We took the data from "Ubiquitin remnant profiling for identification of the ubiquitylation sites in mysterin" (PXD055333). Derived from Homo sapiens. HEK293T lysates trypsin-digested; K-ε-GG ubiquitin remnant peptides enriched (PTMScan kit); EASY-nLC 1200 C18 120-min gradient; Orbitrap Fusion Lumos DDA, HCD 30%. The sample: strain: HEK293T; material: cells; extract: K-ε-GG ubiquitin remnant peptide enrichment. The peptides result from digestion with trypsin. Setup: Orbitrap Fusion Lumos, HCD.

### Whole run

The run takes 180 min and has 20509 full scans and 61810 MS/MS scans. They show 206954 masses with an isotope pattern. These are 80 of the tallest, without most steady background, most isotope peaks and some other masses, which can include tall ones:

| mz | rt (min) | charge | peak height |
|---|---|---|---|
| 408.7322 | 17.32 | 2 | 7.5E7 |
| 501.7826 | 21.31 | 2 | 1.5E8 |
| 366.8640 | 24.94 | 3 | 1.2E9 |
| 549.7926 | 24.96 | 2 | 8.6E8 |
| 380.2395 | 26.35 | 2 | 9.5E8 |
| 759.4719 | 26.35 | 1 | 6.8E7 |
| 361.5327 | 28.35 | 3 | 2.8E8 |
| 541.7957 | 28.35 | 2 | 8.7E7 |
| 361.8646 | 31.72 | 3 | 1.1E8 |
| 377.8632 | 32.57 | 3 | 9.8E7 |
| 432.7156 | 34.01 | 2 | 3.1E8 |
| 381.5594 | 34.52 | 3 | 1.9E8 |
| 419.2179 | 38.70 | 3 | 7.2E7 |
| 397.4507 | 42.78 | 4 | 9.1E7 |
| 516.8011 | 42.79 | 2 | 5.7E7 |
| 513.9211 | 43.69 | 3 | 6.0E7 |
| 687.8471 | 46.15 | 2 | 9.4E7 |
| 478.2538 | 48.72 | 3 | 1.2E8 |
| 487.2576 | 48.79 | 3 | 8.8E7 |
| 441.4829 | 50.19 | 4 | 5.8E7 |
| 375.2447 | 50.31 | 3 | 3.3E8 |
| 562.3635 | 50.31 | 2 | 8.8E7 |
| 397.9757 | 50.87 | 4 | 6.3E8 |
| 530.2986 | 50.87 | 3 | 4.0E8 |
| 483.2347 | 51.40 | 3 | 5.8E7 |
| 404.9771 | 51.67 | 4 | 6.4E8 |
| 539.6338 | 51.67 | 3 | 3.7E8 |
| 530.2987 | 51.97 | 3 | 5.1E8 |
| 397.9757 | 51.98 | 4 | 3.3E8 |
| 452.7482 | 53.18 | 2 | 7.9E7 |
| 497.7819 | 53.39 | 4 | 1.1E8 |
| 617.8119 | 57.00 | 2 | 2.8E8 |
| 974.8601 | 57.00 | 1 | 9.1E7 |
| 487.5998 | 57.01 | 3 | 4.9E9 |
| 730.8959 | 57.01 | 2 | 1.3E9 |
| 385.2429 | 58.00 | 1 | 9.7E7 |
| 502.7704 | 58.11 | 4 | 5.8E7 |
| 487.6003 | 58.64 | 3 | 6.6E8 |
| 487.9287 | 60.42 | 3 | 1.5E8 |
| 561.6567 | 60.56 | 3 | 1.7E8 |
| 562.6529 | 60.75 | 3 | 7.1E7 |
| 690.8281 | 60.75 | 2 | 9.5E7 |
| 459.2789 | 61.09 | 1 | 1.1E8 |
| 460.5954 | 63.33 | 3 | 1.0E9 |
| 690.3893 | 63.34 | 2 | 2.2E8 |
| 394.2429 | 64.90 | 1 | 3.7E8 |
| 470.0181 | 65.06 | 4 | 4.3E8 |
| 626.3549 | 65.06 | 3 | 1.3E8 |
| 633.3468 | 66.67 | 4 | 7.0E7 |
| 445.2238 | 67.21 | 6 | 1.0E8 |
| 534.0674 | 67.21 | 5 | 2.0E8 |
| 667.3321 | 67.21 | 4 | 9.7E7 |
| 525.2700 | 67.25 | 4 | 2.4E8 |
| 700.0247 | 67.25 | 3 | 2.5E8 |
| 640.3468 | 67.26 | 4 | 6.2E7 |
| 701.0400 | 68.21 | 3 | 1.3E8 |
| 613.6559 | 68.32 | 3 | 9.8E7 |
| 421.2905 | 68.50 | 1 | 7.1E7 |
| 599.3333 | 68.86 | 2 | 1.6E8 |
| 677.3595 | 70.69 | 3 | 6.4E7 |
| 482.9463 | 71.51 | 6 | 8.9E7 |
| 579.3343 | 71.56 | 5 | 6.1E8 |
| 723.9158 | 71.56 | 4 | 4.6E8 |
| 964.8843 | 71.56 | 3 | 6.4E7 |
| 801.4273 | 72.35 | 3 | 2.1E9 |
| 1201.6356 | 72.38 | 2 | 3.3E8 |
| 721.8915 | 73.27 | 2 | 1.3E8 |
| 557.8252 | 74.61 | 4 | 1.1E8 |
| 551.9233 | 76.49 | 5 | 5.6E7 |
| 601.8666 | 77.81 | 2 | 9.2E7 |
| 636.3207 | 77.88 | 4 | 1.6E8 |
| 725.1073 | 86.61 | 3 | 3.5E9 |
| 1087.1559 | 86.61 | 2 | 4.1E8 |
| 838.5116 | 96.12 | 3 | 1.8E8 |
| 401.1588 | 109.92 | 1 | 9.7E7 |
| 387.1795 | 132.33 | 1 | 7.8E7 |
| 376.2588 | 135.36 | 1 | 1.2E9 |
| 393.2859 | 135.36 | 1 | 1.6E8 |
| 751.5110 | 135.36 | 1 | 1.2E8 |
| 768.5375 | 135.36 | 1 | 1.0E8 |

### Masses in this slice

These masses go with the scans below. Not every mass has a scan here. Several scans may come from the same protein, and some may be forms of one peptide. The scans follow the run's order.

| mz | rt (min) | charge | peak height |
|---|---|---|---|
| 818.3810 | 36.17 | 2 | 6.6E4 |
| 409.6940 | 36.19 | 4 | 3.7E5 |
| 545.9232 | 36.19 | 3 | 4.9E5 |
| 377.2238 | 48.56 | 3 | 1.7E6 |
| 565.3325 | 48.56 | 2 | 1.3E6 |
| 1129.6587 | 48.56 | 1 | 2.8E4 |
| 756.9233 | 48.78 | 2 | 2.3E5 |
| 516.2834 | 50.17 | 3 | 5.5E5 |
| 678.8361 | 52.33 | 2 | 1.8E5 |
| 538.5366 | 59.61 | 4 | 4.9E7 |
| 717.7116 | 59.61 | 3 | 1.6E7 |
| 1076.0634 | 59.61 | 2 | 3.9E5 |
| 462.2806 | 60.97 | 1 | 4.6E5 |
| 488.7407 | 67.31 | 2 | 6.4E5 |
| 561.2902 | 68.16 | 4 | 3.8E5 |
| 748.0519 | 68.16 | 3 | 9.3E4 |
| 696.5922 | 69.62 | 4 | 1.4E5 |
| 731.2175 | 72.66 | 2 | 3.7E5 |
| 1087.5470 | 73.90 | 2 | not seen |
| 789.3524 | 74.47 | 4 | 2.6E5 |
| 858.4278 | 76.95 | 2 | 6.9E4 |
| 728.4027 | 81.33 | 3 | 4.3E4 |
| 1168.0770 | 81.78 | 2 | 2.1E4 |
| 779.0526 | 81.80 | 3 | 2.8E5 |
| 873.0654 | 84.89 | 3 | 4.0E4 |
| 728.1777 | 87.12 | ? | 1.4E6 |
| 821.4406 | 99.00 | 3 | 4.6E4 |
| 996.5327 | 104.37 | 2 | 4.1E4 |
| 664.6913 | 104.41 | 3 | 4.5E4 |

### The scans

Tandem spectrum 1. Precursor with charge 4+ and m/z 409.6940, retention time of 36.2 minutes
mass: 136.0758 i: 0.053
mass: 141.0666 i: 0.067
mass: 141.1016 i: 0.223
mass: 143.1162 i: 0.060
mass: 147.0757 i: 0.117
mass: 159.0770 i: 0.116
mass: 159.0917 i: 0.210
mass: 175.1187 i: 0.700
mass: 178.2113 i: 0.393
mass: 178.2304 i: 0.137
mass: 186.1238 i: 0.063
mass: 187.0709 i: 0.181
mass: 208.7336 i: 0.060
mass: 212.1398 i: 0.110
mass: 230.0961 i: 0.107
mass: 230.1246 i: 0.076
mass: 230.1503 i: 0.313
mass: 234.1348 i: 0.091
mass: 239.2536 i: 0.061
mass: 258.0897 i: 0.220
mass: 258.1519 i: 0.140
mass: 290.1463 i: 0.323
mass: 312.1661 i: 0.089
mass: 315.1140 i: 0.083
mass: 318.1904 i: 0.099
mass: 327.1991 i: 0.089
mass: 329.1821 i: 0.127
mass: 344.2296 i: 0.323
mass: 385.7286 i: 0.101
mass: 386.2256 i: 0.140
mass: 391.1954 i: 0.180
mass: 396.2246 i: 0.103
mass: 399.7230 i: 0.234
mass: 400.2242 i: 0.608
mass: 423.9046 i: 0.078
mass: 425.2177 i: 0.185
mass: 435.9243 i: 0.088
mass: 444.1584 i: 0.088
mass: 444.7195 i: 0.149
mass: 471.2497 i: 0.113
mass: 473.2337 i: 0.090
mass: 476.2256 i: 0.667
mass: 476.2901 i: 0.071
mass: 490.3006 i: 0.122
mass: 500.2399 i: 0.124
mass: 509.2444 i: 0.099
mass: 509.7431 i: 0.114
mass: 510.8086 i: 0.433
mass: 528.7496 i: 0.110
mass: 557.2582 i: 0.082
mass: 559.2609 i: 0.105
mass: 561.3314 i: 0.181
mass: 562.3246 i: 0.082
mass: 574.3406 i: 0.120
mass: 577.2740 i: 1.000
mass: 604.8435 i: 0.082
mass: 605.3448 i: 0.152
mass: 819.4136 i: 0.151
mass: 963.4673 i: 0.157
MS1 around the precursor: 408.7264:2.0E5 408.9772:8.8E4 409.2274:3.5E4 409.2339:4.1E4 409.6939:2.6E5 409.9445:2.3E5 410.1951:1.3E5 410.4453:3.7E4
Assigned peaks: [(577.2740, "y4"), (175.1187, "y1"), (476.2256, "y3"), (290.1463, "y2"), (230.1503, "b2"), (159.0917, "imm(W)"), (963.4673, "y7"), (819.4136, "y5"), (444.7195, "y6-H2O^2+"), (212.1398, "b2-H2O"), (559.2609, "y4-H2O"), (473.2337, "y7-H2O^2+"), (327.1991, "b3"), (444.1584, "internal-PC[+57.0215]GE"), (315.1140, "internal-PC[+57.0215]G")]
Top candidate: KTPC[+57.0215]GEGSK[+114.0429]TWDR (confidence 0.99)

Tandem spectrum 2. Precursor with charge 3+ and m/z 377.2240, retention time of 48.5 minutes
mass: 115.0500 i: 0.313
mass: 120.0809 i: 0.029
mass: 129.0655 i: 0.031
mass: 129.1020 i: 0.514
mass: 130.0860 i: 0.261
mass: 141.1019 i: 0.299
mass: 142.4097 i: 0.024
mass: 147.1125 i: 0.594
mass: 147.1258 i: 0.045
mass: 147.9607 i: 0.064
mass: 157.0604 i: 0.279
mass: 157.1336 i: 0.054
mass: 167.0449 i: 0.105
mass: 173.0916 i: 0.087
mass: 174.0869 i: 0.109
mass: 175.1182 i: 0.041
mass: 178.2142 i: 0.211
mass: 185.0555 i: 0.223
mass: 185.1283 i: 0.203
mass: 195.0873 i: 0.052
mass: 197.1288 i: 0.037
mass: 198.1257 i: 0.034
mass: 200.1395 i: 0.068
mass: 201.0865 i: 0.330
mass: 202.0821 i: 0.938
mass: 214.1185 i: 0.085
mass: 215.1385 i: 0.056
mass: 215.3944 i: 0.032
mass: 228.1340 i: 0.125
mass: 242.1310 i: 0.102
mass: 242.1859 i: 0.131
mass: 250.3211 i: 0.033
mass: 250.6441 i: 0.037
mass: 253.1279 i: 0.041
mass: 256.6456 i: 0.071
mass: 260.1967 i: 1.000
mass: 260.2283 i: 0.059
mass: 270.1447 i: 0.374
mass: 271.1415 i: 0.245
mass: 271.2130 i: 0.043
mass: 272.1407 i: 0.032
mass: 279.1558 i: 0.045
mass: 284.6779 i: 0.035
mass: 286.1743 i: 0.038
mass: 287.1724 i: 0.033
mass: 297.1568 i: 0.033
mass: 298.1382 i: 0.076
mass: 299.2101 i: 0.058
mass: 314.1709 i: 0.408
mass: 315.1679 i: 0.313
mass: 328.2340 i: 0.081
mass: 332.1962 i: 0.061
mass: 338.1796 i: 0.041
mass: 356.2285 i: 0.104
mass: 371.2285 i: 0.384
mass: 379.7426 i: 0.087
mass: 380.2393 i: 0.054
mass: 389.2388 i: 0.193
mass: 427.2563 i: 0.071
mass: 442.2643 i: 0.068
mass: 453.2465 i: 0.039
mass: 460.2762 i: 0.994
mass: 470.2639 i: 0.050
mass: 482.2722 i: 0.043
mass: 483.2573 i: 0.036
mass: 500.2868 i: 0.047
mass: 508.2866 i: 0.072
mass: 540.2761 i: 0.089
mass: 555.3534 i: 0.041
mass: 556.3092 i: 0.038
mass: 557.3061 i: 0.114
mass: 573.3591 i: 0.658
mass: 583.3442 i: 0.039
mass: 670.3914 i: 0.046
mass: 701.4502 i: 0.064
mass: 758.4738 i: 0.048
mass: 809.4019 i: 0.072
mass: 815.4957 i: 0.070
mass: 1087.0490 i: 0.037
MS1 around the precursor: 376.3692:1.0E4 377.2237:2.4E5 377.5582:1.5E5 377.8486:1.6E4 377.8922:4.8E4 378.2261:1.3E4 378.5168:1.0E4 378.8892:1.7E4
Assigned peaks: [(260.1967, "y2"), (460.2762, "y4"), (202.0821, "b2"), (573.3591, "y5"), (147.1125, "y1"), (129.1020, "y1-H2O"), (314.1709, "internal-IAE"), (371.2285, "y3-H2O"), (201.0865, "internal-AE"), (315.1679, "b3"), (130.0860, "y1-NH3"), (185.0555, "b2-NH3"), (185.1283, "internal-IA"), (389.2388, "y3"), (242.1859, "y2-H2O"), (228.1340, "internal-NL"), (557.3061, "b4"), (174.0869, "a2"), (356.2285, "internal-LK[+114.0429]"), (540.2761, "b4-NH3"), (173.0916, "internal-AE-CO"), (328.2340, "internal-LK[+114.0429]-CO"), (298.1382, "b3-NH3"), (427.2563, "internal-IAEL"), (815.4957, "y6"), (200.1395, "internal-NL-CO"), (442.2643, "y4-H2O"), (157.1336, "internal-IA-CO"), (670.3914, "b5"), (279.1558, "b4^2+"), (555.3534, "y5-H2O"), (556.3092, "internal-K[+114.0429]IAE"), (287.1724, "a3"), (297.1568, "b3-H2O")]
Top candidate: SNLK[+114.0429]IAELK (confidence 0.99)

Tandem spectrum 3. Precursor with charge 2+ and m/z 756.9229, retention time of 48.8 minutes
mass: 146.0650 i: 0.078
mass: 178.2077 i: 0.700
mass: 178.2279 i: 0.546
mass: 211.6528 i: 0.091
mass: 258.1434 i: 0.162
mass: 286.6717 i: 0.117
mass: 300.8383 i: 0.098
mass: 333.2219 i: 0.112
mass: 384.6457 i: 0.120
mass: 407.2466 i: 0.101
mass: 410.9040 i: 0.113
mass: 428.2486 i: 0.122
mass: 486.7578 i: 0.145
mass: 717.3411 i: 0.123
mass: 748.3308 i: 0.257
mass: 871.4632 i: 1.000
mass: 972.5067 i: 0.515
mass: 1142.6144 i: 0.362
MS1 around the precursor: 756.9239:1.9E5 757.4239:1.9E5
Assigned peaks: [(871.4632, "y6"), (972.5067, "y7"), (1142.6144, "y9"), (258.1434, "b3"), (486.7578, "y7^2+"), (428.2486, "b5")]
Top candidate: ISGLGLTPEQK[+114.0429]QK (confidence 0.75); ISGLGLTPEQKQK[+114.0429] (confidence 0.15)

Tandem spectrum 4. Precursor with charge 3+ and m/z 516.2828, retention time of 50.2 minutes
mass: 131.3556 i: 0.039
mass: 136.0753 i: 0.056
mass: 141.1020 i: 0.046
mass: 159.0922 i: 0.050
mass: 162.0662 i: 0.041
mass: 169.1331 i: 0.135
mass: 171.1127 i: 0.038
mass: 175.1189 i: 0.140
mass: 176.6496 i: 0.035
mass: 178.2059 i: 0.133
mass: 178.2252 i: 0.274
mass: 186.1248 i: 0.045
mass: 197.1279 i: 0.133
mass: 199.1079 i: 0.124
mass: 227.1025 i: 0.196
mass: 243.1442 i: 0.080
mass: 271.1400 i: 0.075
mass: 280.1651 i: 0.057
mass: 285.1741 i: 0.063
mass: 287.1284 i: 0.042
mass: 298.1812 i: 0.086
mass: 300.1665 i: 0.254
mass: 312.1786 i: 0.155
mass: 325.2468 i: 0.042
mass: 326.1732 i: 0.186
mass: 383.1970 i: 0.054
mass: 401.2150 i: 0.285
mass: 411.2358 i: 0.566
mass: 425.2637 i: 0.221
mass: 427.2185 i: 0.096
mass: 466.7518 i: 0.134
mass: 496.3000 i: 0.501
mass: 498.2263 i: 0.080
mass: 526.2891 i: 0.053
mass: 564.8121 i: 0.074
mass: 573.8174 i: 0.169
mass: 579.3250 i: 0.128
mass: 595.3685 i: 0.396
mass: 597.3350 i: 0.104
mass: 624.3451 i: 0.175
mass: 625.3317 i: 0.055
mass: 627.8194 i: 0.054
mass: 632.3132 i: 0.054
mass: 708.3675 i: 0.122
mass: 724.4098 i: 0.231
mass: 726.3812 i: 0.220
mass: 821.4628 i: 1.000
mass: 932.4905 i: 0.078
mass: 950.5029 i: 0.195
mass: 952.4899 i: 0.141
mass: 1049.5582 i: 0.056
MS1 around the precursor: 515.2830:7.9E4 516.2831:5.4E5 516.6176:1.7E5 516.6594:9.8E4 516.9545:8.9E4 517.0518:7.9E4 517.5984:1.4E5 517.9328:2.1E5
Assigned peaks: [(821.4628, "y7"), (411.2358, "y7^2+"), (496.3000, "y4"), (595.3685, "y5"), (401.2150, "b3"), (300.1665, "b2"), (724.4098, "y6"), (425.2637, "y3"), (726.3812, "b6"), (227.1025, "internal-EP"), (950.5029, "y8"), (326.1732, "internal-PVE"), (624.3451, "y11^2+"), (573.8174, "y10^2+"), (312.1786, "y2"), (175.1189, "y1"), (169.1331, "internal-PV-CO"), (466.7518, "y8-H2O^2+"), (197.1279, "internal-PV"), (579.3250, "b5-H2O"), (199.1079, "internal-TP"), (708.3675, "b6-H2O"), (597.3350, "b5"), (427.2185, "internal-TPVE"), (932.4905, "y8-H2O"), (564.8121, "y10-H2O^2+"), (171.1127, "internal-VA")]
Top candidate: GK[+114.0429]TPVEPEVAIHR (confidence 0.99)

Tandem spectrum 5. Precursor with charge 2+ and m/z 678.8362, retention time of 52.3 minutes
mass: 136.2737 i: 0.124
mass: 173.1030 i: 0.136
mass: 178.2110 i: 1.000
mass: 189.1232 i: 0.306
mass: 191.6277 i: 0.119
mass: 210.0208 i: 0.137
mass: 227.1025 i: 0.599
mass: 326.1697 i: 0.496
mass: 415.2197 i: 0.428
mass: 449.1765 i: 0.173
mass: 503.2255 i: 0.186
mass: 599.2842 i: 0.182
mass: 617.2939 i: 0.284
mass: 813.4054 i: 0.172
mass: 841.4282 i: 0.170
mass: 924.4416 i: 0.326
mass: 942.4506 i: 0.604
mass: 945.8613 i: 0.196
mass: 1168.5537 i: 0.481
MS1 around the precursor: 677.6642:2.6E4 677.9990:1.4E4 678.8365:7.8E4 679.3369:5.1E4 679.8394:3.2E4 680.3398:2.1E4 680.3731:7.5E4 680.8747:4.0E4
Assigned peaks: [(942.4506, "b8"), (227.1025, "internal-EP"), (326.1697, "internal-PVE"), (1168.5537, "b10"), (415.2197, "y4"), (924.4416, "b8-H2O"), (189.1232, "y2"), (617.2939, "b5"), (599.2842, "b5-H2O"), (813.4054, "b7"), (841.4282, "y8")]
Top candidate: DTGK[+114.0429]TPVEPEVA (confidence 0.90)

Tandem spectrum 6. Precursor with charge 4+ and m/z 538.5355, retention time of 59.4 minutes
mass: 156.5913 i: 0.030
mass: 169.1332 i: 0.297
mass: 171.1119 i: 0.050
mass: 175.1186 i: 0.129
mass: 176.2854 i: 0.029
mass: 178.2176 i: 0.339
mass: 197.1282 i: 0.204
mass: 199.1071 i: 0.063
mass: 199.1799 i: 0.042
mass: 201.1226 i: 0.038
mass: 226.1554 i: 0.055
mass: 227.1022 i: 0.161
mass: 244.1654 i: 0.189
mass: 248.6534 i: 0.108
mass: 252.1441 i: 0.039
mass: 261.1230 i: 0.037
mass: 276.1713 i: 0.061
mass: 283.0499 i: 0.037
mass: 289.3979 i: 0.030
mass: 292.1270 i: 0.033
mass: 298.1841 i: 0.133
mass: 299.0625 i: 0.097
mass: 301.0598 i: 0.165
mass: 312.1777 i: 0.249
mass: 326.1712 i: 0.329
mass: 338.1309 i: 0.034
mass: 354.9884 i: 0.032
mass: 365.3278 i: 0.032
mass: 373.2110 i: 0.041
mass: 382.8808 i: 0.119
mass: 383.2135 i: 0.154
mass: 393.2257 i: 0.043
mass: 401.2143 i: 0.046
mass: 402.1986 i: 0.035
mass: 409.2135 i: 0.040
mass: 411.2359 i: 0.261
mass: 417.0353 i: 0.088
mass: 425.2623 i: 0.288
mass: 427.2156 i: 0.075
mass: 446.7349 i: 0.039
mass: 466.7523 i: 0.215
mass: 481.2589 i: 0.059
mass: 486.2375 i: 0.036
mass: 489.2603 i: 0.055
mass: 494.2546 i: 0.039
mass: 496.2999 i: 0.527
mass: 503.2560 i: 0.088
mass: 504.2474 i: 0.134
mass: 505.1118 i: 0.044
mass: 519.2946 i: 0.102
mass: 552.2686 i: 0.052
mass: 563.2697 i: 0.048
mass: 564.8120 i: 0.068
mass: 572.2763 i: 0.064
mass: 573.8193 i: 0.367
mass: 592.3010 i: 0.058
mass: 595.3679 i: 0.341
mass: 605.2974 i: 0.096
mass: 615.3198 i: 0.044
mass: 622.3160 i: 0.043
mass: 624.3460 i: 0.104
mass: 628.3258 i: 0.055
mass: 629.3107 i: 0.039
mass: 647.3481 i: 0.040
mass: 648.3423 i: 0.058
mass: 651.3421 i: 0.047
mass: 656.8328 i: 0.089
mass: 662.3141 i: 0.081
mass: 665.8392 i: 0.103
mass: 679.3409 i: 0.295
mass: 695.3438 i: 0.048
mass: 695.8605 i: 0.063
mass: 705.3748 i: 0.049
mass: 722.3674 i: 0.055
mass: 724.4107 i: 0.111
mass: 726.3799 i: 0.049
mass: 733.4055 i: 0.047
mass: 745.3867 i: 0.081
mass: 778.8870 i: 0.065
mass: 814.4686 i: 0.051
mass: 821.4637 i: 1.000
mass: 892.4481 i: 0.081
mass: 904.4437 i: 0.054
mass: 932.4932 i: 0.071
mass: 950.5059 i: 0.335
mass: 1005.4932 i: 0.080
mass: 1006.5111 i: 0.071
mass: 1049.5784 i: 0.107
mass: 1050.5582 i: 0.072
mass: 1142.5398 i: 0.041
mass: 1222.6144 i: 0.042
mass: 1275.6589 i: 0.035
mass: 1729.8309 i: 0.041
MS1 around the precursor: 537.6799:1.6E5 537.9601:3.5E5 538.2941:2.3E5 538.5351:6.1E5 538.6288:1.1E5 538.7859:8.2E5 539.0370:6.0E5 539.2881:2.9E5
Compared with scan 4, the neutral mass is about 604.29 Da heavier. Shared peaks include that scan's y4, y5, y6, y7, y7^2+, y8, y10^2+ and y11^2+. Moved by the same mass: scan 4's b2 to 904.4437 (b7 here), b3 to 1005.4932 (b8 here).
Assigned peaks: [(821.4637, "y7"), (496.2999, "y4"), (573.8193, "y10^2+"), (595.3679, "y5"), (950.5059, "y8"), (326.1712, "internal-PVE"), (169.1332, "internal-PV-CO"), (425.2623, "y3"), (411.2359, "y7^2+"), (312.1777, "y2"), (466.7523, "y8-H2O^2+"), (197.1282, "internal-PV"), (227.1022, "internal-EP"), (383.2135, "y10^3+ M+1"), (504.2474, "b4"), (298.1841, "y5^2+"), (175.1186, "y1"), (382.8808, "y10^3+"), (724.4107, "y6"), (248.6534, "y4^2+"), (1049.5784, "y9"), (624.3460, "y11^2+"), (665.8392, "b11^2+"), (605.2974, "b5"), (656.8328, "b11-H2O^2+"), (503.2560, "b8^2+"), (662.3141, "b6"), (1005.4932, "b8"), (932.4932, "y8-H2O"), (564.8120, "y10-H2O^2+"), (778.8870, "b13^2+"), (199.1071, "internal-TP"), (276.1713, "internal-FK"), (592.3010, "b10-H2O^2+"), (904.4437, "b7"), (552.2686, "internal-PVEPE"), (171.1119, "internal-VA"), (401.2143, "b10^3+"), (647.3481, "internal-PEVAIH"), (494.2546, "b8-H2O^2+"), (261.1230, "b2"), (486.2375, "b4-H2O"), (402.1986, "internal-KDTG"), (156.5913, "y2^2+")]
Top candidate: [+42.0106]-AFKDTGK[+114.0429]TPVEPEVAIHR (confidence 0.99)

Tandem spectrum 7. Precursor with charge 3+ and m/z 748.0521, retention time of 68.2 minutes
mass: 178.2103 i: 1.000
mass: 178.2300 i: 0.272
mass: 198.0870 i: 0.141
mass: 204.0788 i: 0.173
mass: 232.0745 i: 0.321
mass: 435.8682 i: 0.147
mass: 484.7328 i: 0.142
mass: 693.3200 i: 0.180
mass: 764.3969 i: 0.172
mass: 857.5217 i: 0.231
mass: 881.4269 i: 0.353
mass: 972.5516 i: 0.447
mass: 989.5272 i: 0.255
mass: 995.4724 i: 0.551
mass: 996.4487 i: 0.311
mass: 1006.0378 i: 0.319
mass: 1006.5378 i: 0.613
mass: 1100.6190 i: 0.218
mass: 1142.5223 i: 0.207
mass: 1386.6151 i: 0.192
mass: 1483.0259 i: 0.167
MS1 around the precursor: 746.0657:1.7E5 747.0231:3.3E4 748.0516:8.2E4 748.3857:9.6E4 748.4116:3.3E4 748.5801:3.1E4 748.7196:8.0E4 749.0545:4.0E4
Assigned peaks: [(1006.5378, "y16^2+ M+1"), (995.4724, "b9"), (972.5516, "y7"), (881.4269, "b8"), (232.0745, "b2"), (1006.0378, "y16^2+"), (857.5217, "y6"), (1100.6190, "y8"), (1142.5223, "b10"), (693.3200, "b12^2+"), (204.0788, "a2")]
Top candidate: AC[+57.0215]PRPEGLNFQDLK[+114.0429]NQLK (confidence 0.85)

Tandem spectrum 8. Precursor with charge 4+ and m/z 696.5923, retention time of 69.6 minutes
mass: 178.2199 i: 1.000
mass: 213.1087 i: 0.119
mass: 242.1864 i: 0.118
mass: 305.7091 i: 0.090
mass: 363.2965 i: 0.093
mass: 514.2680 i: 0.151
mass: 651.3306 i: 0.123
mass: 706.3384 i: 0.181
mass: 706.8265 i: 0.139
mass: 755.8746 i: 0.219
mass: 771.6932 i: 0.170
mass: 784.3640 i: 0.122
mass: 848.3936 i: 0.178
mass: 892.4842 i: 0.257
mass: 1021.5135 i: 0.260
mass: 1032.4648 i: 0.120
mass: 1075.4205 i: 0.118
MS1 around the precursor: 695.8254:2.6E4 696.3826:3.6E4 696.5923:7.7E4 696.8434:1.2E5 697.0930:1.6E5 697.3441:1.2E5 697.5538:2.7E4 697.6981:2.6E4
Assigned peaks: [(1021.5135, "y9"), (892.4842, "y8"), (755.8746, "y13^2+"), (706.3384, "y12^2+"), (514.2680, "y4"), (651.3306, "y5"), (242.1864, "b2")]
Top candidate: LKTEGNEQMK[+114.0429]VENFEAAVHFYGK (confidence 0.80); LK[+114.0429]TEGNEQMKVENFEAAVHFYGK (confidence 0.10)

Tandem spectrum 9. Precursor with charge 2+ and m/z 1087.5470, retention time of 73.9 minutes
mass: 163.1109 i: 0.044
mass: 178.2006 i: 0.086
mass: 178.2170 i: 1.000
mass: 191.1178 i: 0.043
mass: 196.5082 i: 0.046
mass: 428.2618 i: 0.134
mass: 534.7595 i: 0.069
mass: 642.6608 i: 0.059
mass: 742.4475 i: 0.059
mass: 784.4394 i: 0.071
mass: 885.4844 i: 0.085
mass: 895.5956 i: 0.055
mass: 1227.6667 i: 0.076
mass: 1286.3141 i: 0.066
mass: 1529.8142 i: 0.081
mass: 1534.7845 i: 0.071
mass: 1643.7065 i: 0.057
Assigned peaks: [(428.2618, "y4"), (885.4844, "y9"), (1227.6667, "y12"), (784.4394, "y8")]
Top candidate: K[+114.0429]AC[+57.0215]GDSTLTQITAGLDPVGR (confidence 0.60)

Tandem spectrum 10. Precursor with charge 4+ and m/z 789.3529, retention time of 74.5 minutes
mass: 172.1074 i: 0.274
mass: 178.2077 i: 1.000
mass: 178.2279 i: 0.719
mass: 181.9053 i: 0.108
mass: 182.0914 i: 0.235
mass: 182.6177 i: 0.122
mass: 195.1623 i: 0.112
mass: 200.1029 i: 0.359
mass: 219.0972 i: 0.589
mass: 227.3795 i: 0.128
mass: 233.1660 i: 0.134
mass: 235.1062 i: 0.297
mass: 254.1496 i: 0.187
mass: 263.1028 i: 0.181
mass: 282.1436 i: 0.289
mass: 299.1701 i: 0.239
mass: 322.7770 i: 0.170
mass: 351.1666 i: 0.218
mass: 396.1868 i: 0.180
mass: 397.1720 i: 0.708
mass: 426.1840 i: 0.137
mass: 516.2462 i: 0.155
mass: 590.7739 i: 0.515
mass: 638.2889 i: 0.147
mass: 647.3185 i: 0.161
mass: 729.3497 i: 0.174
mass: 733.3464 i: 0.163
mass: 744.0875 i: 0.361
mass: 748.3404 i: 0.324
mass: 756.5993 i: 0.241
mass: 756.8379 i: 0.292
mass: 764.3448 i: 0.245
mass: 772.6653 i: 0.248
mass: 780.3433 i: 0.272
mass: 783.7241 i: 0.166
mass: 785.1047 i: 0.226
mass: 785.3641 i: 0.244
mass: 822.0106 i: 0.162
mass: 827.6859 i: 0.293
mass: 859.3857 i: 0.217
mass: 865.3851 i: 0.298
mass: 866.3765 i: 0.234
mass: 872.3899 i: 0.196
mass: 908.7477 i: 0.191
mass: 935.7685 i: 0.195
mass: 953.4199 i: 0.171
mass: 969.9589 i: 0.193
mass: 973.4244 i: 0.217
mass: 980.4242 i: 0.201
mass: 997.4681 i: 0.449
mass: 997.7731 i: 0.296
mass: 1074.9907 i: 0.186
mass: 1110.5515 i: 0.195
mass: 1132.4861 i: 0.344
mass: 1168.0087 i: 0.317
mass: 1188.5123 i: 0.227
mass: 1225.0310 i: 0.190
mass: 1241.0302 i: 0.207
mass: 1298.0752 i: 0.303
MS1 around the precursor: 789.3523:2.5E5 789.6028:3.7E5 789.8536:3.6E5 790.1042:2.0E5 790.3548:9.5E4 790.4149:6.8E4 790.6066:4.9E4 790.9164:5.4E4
Assigned peaks: [(397.1720, "b4-NH3"), (219.0972, "y2"), (590.7739, "b11-H2O^2+"), (200.1029, "b2"), (865.3851, "y22^3+"), (827.6859, "y21^3+"), (282.1436, "b3-NH3"), (172.1074, "a2"), (764.3448, "y6"), (299.1701, "b3"), (182.0914, "b2-H2O"), (1188.5123, "y20-H2O^2+"), (785.1047, "precursor-NH3^4+"), (1241.0302, "y21^2+"), (396.1868, "b4-H2O"), (729.3497, "b13-NH3^2+"), (647.3185, "b12-H2O^2+")]
Top candidate: QAVDFLSNEGHIYSTVDDDHFK[+114.0429]STDAE (confidence 0.60)

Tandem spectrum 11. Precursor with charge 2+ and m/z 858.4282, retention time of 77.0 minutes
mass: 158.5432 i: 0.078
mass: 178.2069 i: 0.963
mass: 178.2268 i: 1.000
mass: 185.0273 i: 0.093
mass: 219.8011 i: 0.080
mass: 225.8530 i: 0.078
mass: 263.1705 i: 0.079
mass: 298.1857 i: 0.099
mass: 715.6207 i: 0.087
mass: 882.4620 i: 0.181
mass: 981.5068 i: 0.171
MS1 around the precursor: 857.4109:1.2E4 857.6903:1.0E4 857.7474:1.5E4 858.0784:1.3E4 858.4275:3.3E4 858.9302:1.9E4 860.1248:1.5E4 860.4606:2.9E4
Assigned peaks: [(882.4620, "y8"), (981.5068, "y9")]
Top candidate: DVYDK[+114.0429]VDYLSSLGK (confidence 0.60)

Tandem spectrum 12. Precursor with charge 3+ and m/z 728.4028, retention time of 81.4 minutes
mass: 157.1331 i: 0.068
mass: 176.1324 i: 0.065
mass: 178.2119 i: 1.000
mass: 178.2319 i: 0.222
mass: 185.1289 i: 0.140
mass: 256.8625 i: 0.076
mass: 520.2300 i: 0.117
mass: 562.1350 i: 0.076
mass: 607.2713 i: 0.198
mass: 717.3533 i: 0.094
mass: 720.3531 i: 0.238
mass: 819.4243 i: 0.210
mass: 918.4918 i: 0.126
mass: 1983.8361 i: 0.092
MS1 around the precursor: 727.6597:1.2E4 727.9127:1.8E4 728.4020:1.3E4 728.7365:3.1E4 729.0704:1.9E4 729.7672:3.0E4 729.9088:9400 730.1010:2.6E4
Assigned peaks: [(720.3531, "y7"), (819.4243, "y8"), (607.2713, "y6"), (185.1289, "b2"), (918.4918, "y9"), (157.1331, "a2")]
Top candidate: IAAPLTK[+114.0429]VDEIVVLSGDNSK (confidence 0.90)

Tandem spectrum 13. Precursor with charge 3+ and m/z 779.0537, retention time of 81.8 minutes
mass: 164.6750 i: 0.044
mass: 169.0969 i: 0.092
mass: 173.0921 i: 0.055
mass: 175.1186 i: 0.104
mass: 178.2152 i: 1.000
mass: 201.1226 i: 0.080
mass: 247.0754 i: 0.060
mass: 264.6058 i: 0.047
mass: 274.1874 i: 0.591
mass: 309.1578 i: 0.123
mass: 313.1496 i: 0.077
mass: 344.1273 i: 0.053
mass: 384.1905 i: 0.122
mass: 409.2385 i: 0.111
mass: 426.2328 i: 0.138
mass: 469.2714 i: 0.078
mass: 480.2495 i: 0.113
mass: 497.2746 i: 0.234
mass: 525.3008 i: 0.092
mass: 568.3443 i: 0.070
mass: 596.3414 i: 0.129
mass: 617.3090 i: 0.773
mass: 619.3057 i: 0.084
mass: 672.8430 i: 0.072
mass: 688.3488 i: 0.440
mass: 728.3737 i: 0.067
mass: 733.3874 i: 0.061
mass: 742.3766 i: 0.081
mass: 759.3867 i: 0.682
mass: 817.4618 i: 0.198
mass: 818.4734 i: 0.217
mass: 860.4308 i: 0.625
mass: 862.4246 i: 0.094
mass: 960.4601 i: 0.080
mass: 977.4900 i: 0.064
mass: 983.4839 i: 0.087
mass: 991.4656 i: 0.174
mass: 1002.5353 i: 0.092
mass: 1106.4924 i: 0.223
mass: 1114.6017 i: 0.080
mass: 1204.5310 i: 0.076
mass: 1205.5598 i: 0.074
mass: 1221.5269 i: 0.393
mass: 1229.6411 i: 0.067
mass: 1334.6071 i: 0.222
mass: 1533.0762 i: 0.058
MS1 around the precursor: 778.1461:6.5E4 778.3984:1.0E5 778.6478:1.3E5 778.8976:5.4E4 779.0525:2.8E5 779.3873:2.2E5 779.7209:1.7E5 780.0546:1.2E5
Assigned peaks: [(617.3090, "y5"), (759.3867, "y7"), (860.4308, "y8"), (274.1874, "y2"), (688.3488, "y6"), (1221.5269, "y11"), (497.2746, "b5"), (1106.4924, "y10"), (1334.6071, "y12"), (991.4656, "y9"), (426.2328, "internal-PTNI"), (596.3414, "b6"), (309.1578, "y5^2+"), (384.1905, "b4"), (480.2495, "b5-NH3"), (175.1186, "y1"), (525.3008, "internal-PTNIV"), (169.0969, "b2"), (742.3766, "b7-NH3"), (313.1496, "internal-PTN"), (672.8430, "b11^2+"), (568.3443, "a6"), (1229.6411, "b10"), (247.0754, "internal-DM"), (173.0921, "internal-TA"), (344.1273, "internal-PMD")]
Top candidate: APTNIVYK[+114.0429]IDDMTAAPMDVR (confidence 0.99)

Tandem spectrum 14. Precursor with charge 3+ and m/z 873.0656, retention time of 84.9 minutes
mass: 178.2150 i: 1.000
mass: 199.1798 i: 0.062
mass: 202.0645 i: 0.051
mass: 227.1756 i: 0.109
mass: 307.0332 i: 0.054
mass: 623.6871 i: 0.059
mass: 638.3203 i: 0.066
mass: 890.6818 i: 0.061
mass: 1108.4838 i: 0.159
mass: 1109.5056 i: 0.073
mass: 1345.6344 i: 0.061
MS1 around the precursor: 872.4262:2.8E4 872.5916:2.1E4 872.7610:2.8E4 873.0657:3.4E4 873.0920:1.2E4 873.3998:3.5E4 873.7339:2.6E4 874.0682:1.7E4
Assigned peaks: [(1108.4838, "y8"), (227.1756, "b2"), (199.1798, "a2")]
Top candidate: LLLAGYDDFNC[+57.0215]NIWDAM[+15.9949]K[+114.0429]GDR (confidence 0.60)

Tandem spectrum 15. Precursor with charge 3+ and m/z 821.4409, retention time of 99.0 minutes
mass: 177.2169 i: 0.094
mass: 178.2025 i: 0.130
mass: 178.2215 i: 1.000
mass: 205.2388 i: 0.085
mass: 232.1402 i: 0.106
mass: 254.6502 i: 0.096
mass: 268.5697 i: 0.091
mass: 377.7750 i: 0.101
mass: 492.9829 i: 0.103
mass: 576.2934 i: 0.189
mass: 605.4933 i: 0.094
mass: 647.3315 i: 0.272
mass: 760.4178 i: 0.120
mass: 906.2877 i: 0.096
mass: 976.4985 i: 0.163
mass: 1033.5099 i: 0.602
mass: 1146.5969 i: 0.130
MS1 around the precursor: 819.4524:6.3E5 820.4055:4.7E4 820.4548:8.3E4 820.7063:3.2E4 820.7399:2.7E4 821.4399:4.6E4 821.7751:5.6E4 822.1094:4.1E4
Assigned peaks: [(1033.5099, "y10"), (647.3315, "y6"), (576.2934, "y5"), (976.4985, "y9"), (1146.5969, "y11"), (760.4178, "y7"), (232.1402, "y2")]
Top candidate: EVK[+114.0429]SITIIGGGFLGSELAC[+57.0215]ALGR (confidence 0.90)

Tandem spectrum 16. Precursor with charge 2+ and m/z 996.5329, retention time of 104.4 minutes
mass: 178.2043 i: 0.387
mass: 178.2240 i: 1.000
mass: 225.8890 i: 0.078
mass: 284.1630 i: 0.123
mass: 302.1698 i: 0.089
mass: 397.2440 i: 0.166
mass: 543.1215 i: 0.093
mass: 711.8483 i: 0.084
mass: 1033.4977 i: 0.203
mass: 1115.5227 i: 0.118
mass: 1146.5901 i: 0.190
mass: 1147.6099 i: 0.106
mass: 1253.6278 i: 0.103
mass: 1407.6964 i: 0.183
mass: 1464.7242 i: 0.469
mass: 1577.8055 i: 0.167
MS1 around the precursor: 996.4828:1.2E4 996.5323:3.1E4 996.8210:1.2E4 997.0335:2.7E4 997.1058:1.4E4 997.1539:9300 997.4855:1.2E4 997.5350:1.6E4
Assigned peaks: [(1464.7242, "y15"), (1033.4977, "y10"), (1146.5901, "y11"), (1407.6964, "y14"), (1577.8055, "y16"), (397.2440, "b4-H2O"), (284.1630, "b3-H2O"), (302.1698, "b3")]
Top candidate: SITIIGGGFLGSELAC[+57.0215]ALGR (confidence 0.90)

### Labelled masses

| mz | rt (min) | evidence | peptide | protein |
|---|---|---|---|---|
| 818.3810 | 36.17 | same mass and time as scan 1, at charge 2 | KTPC[+57.0215]GEGSK[+114.0429]TWDR | RPS20 |
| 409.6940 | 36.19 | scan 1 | KTPC[+57.0215]GEGSK[+114.0429]TWDR | RPS20 |
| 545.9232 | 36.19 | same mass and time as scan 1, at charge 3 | KTPC[+57.0215]GEGSK[+114.0429]TWDR | RPS20 |
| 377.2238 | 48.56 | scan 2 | SNLK[+114.0429]IAELK | SGTA |
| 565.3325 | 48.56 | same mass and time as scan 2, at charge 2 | SNLK[+114.0429]IAELK | SGTA |
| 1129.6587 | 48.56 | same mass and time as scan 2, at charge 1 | SNLK[+114.0429]IAELK | SGTA |
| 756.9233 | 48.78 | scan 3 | ISGLGLTPEQK[+114.0429]QK (site uncertain) | AIFM1 |
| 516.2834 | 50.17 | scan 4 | GK[+114.0429]TPVEPEVAIHR | RPS20 |
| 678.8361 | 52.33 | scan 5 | DTGK[+114.0429]TPVEPEVA | RPS20 |
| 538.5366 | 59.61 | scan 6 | [+42.0106]-AFKDTGK[+114.0429]TPVEPEVAIHR | RPS20 |
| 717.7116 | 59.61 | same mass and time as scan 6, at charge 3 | [+42.0106]-AFKDTGK[+114.0429]TPVEPEVAIHR | RPS20 |
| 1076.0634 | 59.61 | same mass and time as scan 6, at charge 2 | [+42.0106]-AFKDTGK[+114.0429]TPVEPEVAIHR | RPS20 |
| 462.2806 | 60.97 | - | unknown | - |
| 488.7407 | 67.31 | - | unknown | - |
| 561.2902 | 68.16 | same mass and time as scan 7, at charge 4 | AC[+57.0215]PRPEGLNFQDLK[+114.0429]NQLK | RPA2 |
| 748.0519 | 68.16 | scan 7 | AC[+57.0215]PRPEGLNFQDLK[+114.0429]NQLK | RPA2 |
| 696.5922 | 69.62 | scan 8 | LKTEGNEQMK[+114.0429]VENFEAAVHFYGK (site uncertain) | SGTA |
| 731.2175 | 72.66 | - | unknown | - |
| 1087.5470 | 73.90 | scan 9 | K[+114.0429]AC[+57.0215]GDSTLTQITAGLDPVGR (uncertain) | GNB2, if the peptide is right |
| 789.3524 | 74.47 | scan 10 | QAVDFLSNEGHIYSTVDDDHFK[+114.0429]STDAE (uncertain) | RPA2, if the peptide is right |
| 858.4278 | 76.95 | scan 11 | DVYDK[+114.0429]VDYLSSLGK (uncertain) | FLOT2, if the peptide is right |
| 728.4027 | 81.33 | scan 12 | IAAPLTK[+114.0429]VDEIVVLSGDNSK | FLOT2 |
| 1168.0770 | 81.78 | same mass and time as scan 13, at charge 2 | APTNIVYK[+114.0429]IDDMTAAPMDVR | RPA2 |
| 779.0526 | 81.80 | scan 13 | APTNIVYK[+114.0429]IDDMTAAPMDVR | RPA2 |
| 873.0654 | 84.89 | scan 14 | LLLAGYDDFNC[+57.0215]NIWDAM[+15.9949]K[+114.0429]GDR (uncertain) | GNB2, if the peptide is right |
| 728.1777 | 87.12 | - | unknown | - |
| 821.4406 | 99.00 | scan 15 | EVK[+114.0429]SITIIGGGFLGSELAC[+57.0215]ALGR | AIFM1 |
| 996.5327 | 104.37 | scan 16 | SITIIGGGFLGSELAC[+57.0215]ALGR | AIFM1 |
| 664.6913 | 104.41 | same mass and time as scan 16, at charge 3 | SITIIGGGFLGSELAC[+57.0215]ALGR | AIFM1 |

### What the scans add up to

- Scans 1, 4, 5 and 6: 4 peptides of Small ribosomal subunit protein uS10 (RPS20, P60866). These scans cover residues 2-19 and 67-79 of its 119 residues.
- Scans 2 and 8: 2 peptides of Small glutamine-rich tetratricopeptide repeat-containing protein alpha (SGTA, O43765). These scans cover residues 94-116 and 197-205 of its 313 residues.
- Scans 3, 15 and 16: 3 peptides of Apoptosis-inducing factor 1, mitochondrial (AIFM1, O95831). These scans cover residues 99-111 and 299-321 of its 613 residues.
- Scans 7 and 13: 2 peptides of Replication protein A 32 kDa subunit (RPA2, P15927). These scans cover residues 86-105 and 218-235 of its 270 residues. Scan 10 may belong here too.